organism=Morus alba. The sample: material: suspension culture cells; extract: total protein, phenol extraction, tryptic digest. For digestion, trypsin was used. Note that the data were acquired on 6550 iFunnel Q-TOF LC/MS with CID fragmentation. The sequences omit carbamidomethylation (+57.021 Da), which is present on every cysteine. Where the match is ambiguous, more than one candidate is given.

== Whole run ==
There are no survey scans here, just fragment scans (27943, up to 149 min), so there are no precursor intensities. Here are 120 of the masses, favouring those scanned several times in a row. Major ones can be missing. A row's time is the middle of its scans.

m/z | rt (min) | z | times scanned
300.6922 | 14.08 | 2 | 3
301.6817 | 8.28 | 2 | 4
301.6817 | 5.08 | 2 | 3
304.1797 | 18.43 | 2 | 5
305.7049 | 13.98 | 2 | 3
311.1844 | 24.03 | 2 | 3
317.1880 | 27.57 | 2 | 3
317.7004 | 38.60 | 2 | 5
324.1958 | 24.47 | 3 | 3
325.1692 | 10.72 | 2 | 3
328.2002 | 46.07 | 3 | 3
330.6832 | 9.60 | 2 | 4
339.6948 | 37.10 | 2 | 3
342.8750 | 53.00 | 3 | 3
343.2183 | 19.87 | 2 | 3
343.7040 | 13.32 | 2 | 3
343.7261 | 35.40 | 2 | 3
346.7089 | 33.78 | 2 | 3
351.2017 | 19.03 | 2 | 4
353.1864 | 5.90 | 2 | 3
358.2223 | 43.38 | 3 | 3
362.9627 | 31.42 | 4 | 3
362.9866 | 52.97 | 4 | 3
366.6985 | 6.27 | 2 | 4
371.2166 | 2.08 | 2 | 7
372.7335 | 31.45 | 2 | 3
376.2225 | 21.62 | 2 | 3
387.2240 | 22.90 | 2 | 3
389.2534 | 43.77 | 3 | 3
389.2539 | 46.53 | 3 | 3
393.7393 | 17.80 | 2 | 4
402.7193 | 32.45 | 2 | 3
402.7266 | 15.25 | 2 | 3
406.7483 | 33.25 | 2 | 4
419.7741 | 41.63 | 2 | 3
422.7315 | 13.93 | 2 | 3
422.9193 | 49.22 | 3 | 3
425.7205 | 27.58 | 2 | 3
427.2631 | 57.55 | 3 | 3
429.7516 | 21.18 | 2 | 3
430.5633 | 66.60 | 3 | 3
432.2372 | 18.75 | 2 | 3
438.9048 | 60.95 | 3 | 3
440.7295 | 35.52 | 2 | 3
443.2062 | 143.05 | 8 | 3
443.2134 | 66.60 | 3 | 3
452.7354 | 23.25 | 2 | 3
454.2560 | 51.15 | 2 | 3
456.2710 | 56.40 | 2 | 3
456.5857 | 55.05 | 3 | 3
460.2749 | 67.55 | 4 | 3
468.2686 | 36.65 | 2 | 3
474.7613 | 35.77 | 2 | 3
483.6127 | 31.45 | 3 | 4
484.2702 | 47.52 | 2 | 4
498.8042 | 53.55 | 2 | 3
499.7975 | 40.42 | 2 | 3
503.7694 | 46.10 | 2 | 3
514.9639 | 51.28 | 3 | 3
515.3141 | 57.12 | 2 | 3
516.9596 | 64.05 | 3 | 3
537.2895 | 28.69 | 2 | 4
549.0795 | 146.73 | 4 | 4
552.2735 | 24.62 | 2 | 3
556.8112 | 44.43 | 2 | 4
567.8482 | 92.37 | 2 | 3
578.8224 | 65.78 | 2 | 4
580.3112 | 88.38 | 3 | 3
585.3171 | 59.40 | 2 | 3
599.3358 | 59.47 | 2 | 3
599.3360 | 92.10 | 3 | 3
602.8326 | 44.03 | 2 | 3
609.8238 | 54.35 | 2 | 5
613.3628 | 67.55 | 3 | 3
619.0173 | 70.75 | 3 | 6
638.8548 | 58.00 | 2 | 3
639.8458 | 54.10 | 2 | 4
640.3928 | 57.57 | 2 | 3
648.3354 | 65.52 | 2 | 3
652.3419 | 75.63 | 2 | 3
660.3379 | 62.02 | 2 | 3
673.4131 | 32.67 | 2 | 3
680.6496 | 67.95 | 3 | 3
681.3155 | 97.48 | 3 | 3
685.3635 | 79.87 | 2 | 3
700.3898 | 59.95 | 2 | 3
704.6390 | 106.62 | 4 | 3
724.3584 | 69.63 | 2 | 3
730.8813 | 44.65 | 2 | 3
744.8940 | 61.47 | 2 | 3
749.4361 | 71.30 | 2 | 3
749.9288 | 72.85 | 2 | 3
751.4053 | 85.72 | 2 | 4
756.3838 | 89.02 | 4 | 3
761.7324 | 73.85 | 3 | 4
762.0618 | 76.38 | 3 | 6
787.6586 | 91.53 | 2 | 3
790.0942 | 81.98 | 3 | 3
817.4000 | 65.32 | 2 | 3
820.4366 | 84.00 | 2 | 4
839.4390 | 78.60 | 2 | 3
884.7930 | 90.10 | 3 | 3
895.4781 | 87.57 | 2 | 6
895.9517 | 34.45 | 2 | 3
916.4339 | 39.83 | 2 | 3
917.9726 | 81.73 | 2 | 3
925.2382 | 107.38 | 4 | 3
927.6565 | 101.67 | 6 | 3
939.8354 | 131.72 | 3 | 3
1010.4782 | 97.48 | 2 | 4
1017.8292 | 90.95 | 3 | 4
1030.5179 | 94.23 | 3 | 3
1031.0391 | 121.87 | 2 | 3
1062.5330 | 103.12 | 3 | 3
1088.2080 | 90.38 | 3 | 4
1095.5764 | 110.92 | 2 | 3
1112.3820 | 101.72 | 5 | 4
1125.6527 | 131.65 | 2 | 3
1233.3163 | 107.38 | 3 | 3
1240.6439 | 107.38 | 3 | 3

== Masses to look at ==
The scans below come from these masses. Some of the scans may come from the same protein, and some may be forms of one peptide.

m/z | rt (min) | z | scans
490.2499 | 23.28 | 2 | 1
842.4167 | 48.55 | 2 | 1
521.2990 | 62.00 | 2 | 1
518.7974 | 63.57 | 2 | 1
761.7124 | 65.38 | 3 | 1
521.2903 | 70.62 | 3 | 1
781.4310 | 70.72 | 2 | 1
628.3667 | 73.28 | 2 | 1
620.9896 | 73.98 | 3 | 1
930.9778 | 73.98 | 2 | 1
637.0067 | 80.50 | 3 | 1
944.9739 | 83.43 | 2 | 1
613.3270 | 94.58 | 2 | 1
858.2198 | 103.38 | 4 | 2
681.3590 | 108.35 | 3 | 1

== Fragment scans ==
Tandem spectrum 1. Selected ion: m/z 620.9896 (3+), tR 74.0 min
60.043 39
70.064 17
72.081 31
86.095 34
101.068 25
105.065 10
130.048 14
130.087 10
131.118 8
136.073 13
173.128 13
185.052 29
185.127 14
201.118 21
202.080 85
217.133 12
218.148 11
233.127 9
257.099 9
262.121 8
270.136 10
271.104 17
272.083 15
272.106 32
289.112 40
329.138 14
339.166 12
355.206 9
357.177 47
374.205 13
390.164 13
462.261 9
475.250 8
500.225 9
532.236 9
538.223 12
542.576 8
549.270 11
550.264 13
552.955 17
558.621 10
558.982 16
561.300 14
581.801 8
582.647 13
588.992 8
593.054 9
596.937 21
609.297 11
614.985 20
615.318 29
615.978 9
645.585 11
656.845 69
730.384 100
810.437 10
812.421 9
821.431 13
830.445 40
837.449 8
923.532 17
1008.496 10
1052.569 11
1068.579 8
Peptide matches:
1) SNSLFPYELQEVVHAK (prob. 99%)
From: Cysteine proteinase inhibitor (L484_024003, W9RNY7, Morus notabilis)
Interpreted peaks: 60.043 is a1 | 70.064 is imm P | 72.081 is imm V | 86.095 is imm L/I | 130.087 is y1-NH3 | 136.073 is imm Y | 185.052 is b2-NH3 | 201.118 is y2-NH3 | 202.080 is b2 | 218.148 is y2 | 271.104 is b3-H2O | 272.083 is b3-NH3 | 289.112 is b3 | 339.166 is internal-QEV-H2O | 355.206 is y3 | 357.177 is internal-QEV | 390.164 is internal-PYE | 462.261 is y8 2+ | 532.236 is b5-NH3 | 549.270 is b5 | 614.985 is precursor-H2O 3+ | 615.318 is precursor-NH3 3+ | 656.845 is y11 2+ | 730.384 is y12 2+ | 810.437 is y7 | 821.431 is y14-H2O 2+ | 830.445 is y14 2+ | 923.532 is y8 | 1052.569 is y9

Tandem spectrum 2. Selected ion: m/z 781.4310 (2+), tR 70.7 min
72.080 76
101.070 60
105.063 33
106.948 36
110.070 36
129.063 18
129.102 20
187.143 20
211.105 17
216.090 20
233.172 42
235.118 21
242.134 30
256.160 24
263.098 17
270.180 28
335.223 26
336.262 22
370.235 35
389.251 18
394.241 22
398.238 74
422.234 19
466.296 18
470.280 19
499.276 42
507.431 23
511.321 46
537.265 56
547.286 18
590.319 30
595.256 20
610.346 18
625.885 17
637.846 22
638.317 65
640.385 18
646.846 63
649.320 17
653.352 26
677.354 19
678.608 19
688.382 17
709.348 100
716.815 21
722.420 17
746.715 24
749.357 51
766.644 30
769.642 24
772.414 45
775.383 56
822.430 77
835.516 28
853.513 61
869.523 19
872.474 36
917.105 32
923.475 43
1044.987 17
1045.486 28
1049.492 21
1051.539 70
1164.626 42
Peptide matches:
1) LGVQLQTIATDFQK (prob. 99%)
From: Proteasome subunit beta type-3-A (L484_013374, W9QYY7, Morus notabilis)
Interpreted peaks: 72.080 is imm V | 101.070 is imm Q | 129.102 is y1-H2O | 270.180 is b3 | 398.238 is b4 | 422.234 is y3 | 511.321 is b5 | 537.265 is y4 | 637.846 is y11-H2O 2+ | 638.317 is y5 | 646.846 is y11 2+ | 709.348 is y6 | 722.420 is b7-H2O | 772.414 is precursor-H2O 2+ | 822.430 is y7 | 835.516 is b8-H2O | 853.513 is b8 | 923.475 is y8 | 1051.539 is y9 | 1164.626 is y10

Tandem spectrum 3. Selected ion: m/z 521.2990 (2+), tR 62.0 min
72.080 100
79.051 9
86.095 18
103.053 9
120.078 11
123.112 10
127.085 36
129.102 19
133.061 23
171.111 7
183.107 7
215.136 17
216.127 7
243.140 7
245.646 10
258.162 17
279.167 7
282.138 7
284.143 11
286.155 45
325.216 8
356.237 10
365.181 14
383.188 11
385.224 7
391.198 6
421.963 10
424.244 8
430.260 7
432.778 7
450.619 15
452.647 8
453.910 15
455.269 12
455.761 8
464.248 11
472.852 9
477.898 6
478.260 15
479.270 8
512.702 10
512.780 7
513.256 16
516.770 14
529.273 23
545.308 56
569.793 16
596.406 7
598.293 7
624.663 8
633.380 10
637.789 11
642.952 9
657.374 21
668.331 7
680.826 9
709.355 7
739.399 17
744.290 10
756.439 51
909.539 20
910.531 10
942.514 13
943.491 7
Peptide matches:
1) VWVKPWLN (prob. 95%)
From: Cysteine proteinase inhibitor (L484_024003, W9RNY7, Morus notabilis)
Interpreted peaks: 72.080 is imm V | 86.095 is imm L/I | 133.061 is y1 | 258.162 is a2 | 286.155 is b2 | 385.224 is b3 | 455.269 is b7 2+ | 512.780 is precursor-NH3 2+ | 529.273 is y4 | 657.374 is y5 | 739.399 is y6-NH3 | 756.439 is y6 | 909.539 is b7 | 942.514 is y7

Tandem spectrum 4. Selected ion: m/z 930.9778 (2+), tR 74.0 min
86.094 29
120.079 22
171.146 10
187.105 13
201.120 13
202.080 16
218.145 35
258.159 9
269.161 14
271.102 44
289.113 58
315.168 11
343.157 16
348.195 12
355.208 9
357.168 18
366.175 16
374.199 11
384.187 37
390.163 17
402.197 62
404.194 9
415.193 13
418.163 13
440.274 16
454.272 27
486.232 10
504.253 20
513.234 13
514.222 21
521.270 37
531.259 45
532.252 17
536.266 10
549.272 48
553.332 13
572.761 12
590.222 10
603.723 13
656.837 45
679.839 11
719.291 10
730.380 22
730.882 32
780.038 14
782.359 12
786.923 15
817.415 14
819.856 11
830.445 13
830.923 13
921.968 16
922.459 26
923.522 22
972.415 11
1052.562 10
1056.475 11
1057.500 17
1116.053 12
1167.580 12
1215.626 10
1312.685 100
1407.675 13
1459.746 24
The same neutral mass as scan 1, at another charge and at about the same time. The peaks in common include scan 1's b3, b5, y3, y8, y9, y11 2+, y12 2+ and y14 2+.
Peptide matches:
1) SNSLFPYELQEVVHAK (prob. 99%)
From: Cysteine proteinase inhibitor (L484_024003, W9RNY7, Morus notabilis)
Interpreted peaks: 86.094 is imm L/I | 120.079 is imm F | 201.120 is y2-NH3 | 202.080 is b2 | 271.102 is b3-H2O | 289.113 is b3 | 355.208 is y3 | 374.199 is a4 | 384.187 is b4-H2O | 390.163 is internal-PYE | 402.197 is b4 | 454.272 is y4 | 521.270 is a5 | 531.259 is b5-H2O | 549.272 is b5 | 656.837 is y11 2+ | 730.380 is y12 2+ | 730.882 is y12 2+ iso1 | 786.923 is y13 2+ | 830.445 is y14 2+ | 921.968 is precursor-H2O 2+ | 922.459 is precursor-NH3 2+ | 923.522 is y8 | 1052.562 is y9 | 1215.626 is y10 | 1312.685 is y11 | 1407.675 is b12 | 1459.746 is y12

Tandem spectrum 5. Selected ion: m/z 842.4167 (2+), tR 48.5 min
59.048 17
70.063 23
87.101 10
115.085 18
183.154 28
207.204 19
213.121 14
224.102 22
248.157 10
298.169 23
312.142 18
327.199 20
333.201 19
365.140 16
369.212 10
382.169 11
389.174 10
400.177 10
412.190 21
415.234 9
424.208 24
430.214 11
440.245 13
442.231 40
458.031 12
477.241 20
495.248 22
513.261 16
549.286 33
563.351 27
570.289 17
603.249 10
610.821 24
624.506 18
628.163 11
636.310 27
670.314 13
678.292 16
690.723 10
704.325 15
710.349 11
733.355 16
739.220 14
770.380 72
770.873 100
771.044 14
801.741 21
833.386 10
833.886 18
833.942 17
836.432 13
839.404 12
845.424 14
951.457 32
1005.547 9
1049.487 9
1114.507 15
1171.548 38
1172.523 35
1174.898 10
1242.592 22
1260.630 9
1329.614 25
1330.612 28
Peptide matches:
1) GSPLSAGYDLSSATETK (prob. 90%)
From: Deoxyuridine 5'-triphosphate nucleotidohydrolase (L484_021183, W9RT19, Morus notabilis)
Interpreted peaks: 70.063 is imm P | 224.102 is b3-H2O | 248.157 is y2 | 369.212 is internal-PLSA | 442.231 is b5 | 495.248 is b6-H2O | 513.261 is b6 | 549.286 is y5 | 570.289 is b7 | 636.310 is y6 | 733.355 is b8 | 770.380 is y15 2+ | 833.386 is precursor-H2O 2+ | 833.886 is precursor-NH3 2+ | 836.432 is y8 | 951.457 is y9 | 1114.507 is y10 | 1171.548 is y11 | 1242.592 is y12 | 1329.614 is y13 | 1330.612 is y13 iso1

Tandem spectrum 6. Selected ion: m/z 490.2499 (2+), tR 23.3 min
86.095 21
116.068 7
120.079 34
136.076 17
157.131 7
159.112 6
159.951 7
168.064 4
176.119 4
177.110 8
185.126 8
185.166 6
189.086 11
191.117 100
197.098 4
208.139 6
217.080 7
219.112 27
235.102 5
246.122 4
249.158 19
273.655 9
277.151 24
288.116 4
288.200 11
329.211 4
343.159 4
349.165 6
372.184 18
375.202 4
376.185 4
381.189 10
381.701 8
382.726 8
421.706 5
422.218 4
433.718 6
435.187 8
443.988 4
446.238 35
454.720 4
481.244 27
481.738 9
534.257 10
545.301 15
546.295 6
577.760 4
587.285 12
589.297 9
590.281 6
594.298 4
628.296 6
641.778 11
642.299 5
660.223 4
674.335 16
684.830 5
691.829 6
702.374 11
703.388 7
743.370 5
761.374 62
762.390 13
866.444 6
Peptide matches:
1) AFSEVAAER (prob. 90%)
From: TOM1-like protein 2 (L484_019679, W9QN04, Morus notabilis)
Interpreted peaks: 120.079 is imm F | 189.086 is internal-SE-CO | 191.117 is a2 | 217.080 is internal-SE | 219.112 is b2 | 372.184 is y7-H2O 2+ | 375.202 is y3 | 381.189 is y7 2+ | 435.187 is b4 | 446.238 is y4 | 454.720 is y8 2+ | 481.244 is precursor-H2O 2+ | 481.738 is precursor-NH3 2+ | 534.257 is b5 | 545.301 is y5 | 587.285 is b6-H2O | 674.335 is y6 | 743.370 is y7-H2O | 761.374 is y7

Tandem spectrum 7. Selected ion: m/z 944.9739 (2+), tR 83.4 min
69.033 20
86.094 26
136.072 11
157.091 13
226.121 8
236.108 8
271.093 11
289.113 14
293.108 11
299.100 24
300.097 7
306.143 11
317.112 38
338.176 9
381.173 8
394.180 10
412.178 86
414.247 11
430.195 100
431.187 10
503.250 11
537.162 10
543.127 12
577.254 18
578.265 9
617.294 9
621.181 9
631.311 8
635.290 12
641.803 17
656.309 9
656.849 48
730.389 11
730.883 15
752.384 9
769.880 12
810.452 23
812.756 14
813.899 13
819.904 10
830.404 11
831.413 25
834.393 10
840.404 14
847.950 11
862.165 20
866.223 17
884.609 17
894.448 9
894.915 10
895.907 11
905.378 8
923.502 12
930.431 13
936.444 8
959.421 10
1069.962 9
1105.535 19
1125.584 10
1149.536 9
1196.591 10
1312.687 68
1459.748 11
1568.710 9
Peptide matches:
1) [+27.9949]-SNSLFPYELQEVVHAK (prob. 35%)
From: Cysteine proteinase inhibitor (L484_024003, W9RNY7, Morus notabilis), if the peptide is right
Interpreted peaks: 86.094 is imm L/I | 289.113 is a3 | 299.100 is b3-H2O | 317.112 is b3 | 338.176 is y3-NH3 | 412.178 is b4-H2O | 430.195 is b4 | 503.250 is internal-PYEL | 577.254 is b5 | 631.311 is internal-PYELQ | 656.309 is b6-H2O | 656.849 is y11 2+ | 730.389 is y12 2+ | 810.452 is y7 | 936.444 is precursor-NH3 2+ | 1312.687 is y11 | 1459.748 is y12

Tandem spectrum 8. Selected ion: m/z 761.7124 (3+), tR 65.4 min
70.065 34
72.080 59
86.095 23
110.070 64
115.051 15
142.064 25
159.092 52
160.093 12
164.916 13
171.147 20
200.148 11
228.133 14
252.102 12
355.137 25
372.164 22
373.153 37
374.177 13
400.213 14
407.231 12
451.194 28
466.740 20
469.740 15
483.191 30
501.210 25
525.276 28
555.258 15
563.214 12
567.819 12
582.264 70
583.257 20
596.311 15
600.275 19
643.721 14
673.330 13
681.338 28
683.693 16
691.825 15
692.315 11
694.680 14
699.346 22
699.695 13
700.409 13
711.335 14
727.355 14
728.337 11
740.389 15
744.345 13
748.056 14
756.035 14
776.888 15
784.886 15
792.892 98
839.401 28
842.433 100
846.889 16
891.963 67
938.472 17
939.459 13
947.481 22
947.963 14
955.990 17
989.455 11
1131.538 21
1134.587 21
Peptide matches:
1) EGWQVVPTHDPVVQDAANHAL (prob. 99%)
From: Cysteine proteinase inhibitor (L484_024003, W9RNY7, Morus notabilis)
Interpreted peaks: 70.065 is imm P | 72.080 is imm V | 86.095 is imm L/I | 110.070 is imm H | 159.092 is imm W | 228.133 is internal-QV | 355.137 is b3-H2O | 372.164 is internal-GWQ | 373.153 is b3 | 451.194 is internal-PTHD | 469.740 is y9 2+ | 483.191 is b4-H2O | 501.210 is b4 | 525.276 is y5 | 582.264 is b5-H2O | 583.257 is b5-NH3 | 596.311 is y6 | 600.275 is b5 | 673.330 is b12 2+ | 681.338 is b6-H2O | 699.346 is b6 | 711.335 is y7 | 756.035 is precursor-NH3 3+ | 792.892 is y15 2+ | 839.401 is y8 | 842.433 is y16 2+ | 891.963 is y17 2+ | 938.472 is y9 | 947.481 is y18-NH3 2+ | 955.990 is y18 2+ | 1131.538 is b10-H2O | 1134.587 is y11

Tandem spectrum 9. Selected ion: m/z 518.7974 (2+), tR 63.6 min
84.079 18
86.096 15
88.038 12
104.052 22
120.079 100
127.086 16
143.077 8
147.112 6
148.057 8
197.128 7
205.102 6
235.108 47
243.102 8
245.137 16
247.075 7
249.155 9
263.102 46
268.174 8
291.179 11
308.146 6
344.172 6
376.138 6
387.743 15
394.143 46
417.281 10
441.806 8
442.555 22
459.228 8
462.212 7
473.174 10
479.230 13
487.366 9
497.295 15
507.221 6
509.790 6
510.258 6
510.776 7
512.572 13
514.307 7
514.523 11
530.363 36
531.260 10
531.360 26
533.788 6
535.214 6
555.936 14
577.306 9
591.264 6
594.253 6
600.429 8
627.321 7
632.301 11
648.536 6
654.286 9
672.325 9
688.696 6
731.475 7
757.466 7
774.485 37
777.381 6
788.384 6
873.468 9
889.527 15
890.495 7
Peptide matches:
1) FDMILKVK[+43.0058] (prob. 50%)
2) FDMILK[+43.0058]VK (prob. 35%)
Too few site-determining ions to place the modification firmly.
From: Cysteine proteinase inhibitor (L484_024003, W9RNY7, Morus notabilis)
Interpreted peaks (top candidate): 84.079 is imm K-NH3 | 86.096 is imm L/I | 88.038 is imm D | 104.052 is imm M | 120.079 is imm F | 235.108 is a2 | 247.075 is internal-DM | 263.102 is b2 | 376.138 is b3-H2O | 387.743 is y6 2+ | 394.143 is b3 | 417.281 is y3 | 479.230 is a4 | 507.221 is b4 | 509.790 is precursor-H2O 2+ | 530.363 is y4 | 757.466 is y6-NH3 | 774.485 is y6 | 889.527 is y7

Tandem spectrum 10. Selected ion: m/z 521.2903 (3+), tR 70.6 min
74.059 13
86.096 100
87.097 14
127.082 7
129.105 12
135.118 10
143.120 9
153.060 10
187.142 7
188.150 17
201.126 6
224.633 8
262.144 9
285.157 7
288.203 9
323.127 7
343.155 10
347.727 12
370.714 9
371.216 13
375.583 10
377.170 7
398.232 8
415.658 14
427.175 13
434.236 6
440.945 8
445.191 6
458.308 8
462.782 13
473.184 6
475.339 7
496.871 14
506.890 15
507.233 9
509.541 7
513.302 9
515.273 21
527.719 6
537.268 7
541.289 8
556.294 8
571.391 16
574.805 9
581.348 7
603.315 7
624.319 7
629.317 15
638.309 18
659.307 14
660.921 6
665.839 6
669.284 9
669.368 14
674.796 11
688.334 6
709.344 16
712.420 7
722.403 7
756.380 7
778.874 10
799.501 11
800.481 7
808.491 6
Same neutral mass as scan 2, in a different charge state and at about the same time. Recurring here: scan 2's b4, y4, y5 and y6.
Peptide matches:
1) LGVQLQTIATDFQK (prob. 90%)
From: Proteasome subunit beta type-3-A (L484_013374, W9QYY7, Morus notabilis)
Interpreted peaks: 74.059 is y1 2+ | 86.096 is imm L/I | 143.120 is a2 | 398.232 is b4 | 515.273 is precursor-H2O 3+ | 537.268 is y4 | 638.309 is y5 | 709.344 is y6 | 722.403 is b7-H2O

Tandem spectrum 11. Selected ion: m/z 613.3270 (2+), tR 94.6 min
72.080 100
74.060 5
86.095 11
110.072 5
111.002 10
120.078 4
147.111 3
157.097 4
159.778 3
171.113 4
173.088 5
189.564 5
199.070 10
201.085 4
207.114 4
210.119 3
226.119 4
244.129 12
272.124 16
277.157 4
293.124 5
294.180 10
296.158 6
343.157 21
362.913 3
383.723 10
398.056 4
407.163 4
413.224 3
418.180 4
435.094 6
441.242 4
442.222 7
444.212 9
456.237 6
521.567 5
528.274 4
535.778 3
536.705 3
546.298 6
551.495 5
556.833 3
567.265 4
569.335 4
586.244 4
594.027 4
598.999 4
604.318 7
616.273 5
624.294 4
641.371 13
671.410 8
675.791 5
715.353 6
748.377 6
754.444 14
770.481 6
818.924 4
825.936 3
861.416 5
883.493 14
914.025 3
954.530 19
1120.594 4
Peptide matches:
1) DGVAEIISFFK (prob. 99%)
From: Deoxyuridine 5'-triphosphate nucleotidohydrolase (L484_021183, W9RT19, Morus notabilis)
Interpreted peaks: 72.080 is imm V | 86.095 is imm L/I | 120.078 is imm F | 147.111 is y1 | 157.097 is internal-GV | 171.113 is internal-VA | 201.085 is internal-AE | 244.129 is a3 | 272.124 is b3 | 277.157 is y2-NH3 | 294.180 is y2 | 343.157 is b4 | 441.242 is y3 | 528.274 is y4 | 567.265 is b6-H2O | 604.318 is precursor-H2O 2+ | 641.371 is y5 | 754.444 is y6 | 883.493 is y7 | 954.530 is y8

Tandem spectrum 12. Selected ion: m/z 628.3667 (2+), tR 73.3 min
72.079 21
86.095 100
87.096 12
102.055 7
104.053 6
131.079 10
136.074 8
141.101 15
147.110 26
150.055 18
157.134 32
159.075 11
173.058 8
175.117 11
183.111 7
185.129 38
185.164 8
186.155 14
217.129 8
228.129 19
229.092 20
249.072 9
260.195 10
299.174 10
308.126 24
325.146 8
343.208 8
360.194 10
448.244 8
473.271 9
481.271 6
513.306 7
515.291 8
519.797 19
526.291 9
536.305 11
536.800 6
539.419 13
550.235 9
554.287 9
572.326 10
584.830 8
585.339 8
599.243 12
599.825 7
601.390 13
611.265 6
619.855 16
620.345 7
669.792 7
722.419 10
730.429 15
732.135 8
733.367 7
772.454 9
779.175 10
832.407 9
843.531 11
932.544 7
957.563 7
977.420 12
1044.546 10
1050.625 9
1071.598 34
Peptide matches:
1) LANNLEDLILK (prob. 99%)
From: Putative aminotransferase y4uB (L484_009329, W9RF04, Morus notabilis)
Interpreted peaks: 86.095 is imm L/I | 102.055 is imm E | 157.134 is a2 | 185.129 is b2 | 260.195 is y2 | 299.174 is b3 | 526.291 is b5 | 536.305 is y9 2+ | 601.390 is y5 | 619.855 is precursor-NH3 2+ | 730.429 is y6 | 843.531 is y7 | 957.563 is y8 | 1071.598 is y9

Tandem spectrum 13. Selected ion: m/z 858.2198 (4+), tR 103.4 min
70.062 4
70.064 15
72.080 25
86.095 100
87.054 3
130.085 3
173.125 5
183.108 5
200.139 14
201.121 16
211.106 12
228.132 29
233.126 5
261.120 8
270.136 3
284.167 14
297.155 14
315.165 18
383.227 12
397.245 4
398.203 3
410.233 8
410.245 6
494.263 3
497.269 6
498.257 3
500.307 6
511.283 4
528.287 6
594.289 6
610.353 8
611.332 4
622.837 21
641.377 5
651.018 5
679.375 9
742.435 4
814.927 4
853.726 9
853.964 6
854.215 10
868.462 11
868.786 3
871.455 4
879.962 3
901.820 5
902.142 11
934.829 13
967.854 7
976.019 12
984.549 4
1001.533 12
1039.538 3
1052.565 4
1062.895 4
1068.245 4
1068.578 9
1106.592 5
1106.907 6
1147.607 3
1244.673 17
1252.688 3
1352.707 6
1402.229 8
Peptide matches: unassigned

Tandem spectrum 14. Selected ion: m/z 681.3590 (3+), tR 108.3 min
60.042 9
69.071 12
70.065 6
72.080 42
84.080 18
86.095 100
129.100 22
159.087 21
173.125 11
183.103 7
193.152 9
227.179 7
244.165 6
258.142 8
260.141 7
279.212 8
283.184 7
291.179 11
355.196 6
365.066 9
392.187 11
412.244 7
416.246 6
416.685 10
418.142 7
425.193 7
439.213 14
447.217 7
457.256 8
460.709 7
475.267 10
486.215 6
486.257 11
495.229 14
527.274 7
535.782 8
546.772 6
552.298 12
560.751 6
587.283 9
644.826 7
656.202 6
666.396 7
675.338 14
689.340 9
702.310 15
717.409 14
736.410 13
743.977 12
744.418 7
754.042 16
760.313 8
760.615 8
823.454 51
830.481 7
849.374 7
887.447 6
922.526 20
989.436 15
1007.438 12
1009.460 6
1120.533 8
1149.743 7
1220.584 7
Peptide matches: no reliable match

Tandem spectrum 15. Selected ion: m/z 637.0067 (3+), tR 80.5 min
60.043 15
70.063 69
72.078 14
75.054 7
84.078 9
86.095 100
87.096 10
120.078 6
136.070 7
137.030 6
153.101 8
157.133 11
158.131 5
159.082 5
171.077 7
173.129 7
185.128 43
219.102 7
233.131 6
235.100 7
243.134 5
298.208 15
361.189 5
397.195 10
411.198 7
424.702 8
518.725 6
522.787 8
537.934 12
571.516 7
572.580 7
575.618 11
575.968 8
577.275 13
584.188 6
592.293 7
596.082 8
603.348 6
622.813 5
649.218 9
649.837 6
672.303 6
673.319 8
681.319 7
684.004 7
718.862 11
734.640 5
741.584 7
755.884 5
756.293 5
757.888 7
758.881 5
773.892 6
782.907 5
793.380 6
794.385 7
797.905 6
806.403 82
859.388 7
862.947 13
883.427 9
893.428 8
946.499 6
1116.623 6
Peptide matches: unidentified

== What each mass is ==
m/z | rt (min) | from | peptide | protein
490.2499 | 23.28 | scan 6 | AFSEVAAER | TOM1-like protein 2 (W9QN04)
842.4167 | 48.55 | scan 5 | GSPLSAGYDLSSATETK | Deoxyuridine 5'-triphosphate nucleotidohydrolase (W9RT19)
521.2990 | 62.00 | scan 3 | VWVKPWLN | Cysteine proteinase inhibitor (W9RNY7)
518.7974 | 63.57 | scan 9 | FDMILKVK[+43.0058] (site uncertain) | Cysteine proteinase inhibitor (W9RNY7)
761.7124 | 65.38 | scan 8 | EGWQVVPTHDPVVQDAANHAL | Cysteine proteinase inhibitor (W9RNY7)
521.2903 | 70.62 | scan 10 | LGVQLQTIATDFQK | Proteasome subunit beta type-3-A (W9QYY7)
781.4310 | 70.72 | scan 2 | LGVQLQTIATDFQK | Proteasome subunit beta type-3-A (W9QYY7)
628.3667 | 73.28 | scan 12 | LANNLEDLILK | Putative aminotransferase y4uB (W9RF04)
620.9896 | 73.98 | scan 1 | SNSLFPYELQEVVHAK | Cysteine proteinase inhibitor (W9RNY7)
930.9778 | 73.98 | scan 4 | SNSLFPYELQEVVHAK | Cysteine proteinase inhibitor (W9RNY7)
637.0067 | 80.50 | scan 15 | not assigned | -
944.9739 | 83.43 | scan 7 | [+27.9949]-SNSLFPYELQEVVHAK (only a guess) | Cysteine proteinase inhibitor (W9RNY7), if the peptide is right
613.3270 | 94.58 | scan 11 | DGVAEIISFFK | Deoxyuridine 5'-triphosphate nucleotidohydrolase (W9RT19)
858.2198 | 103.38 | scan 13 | not assigned | -
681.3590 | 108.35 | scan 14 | not assigned | -

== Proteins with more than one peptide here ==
- Scans 1, 3, 4, 8 and 9: 4 peptides of Cysteine proteinase inhibitor (L484_024003, W9RNY7, Morus notabilis). These scans cover residues 110-117, 150-170, 177-192 and 202-209 of its 239 residues. Scan 7 may belong here too.
- Scans 5 and 11: 2 peptides of Deoxyuridine 5'-triphosphate nucleotidohydrolase (L484_021183, W9RT19, Morus notabilis). These scans cover residues 27-37 and 51-67 of its 173 residues.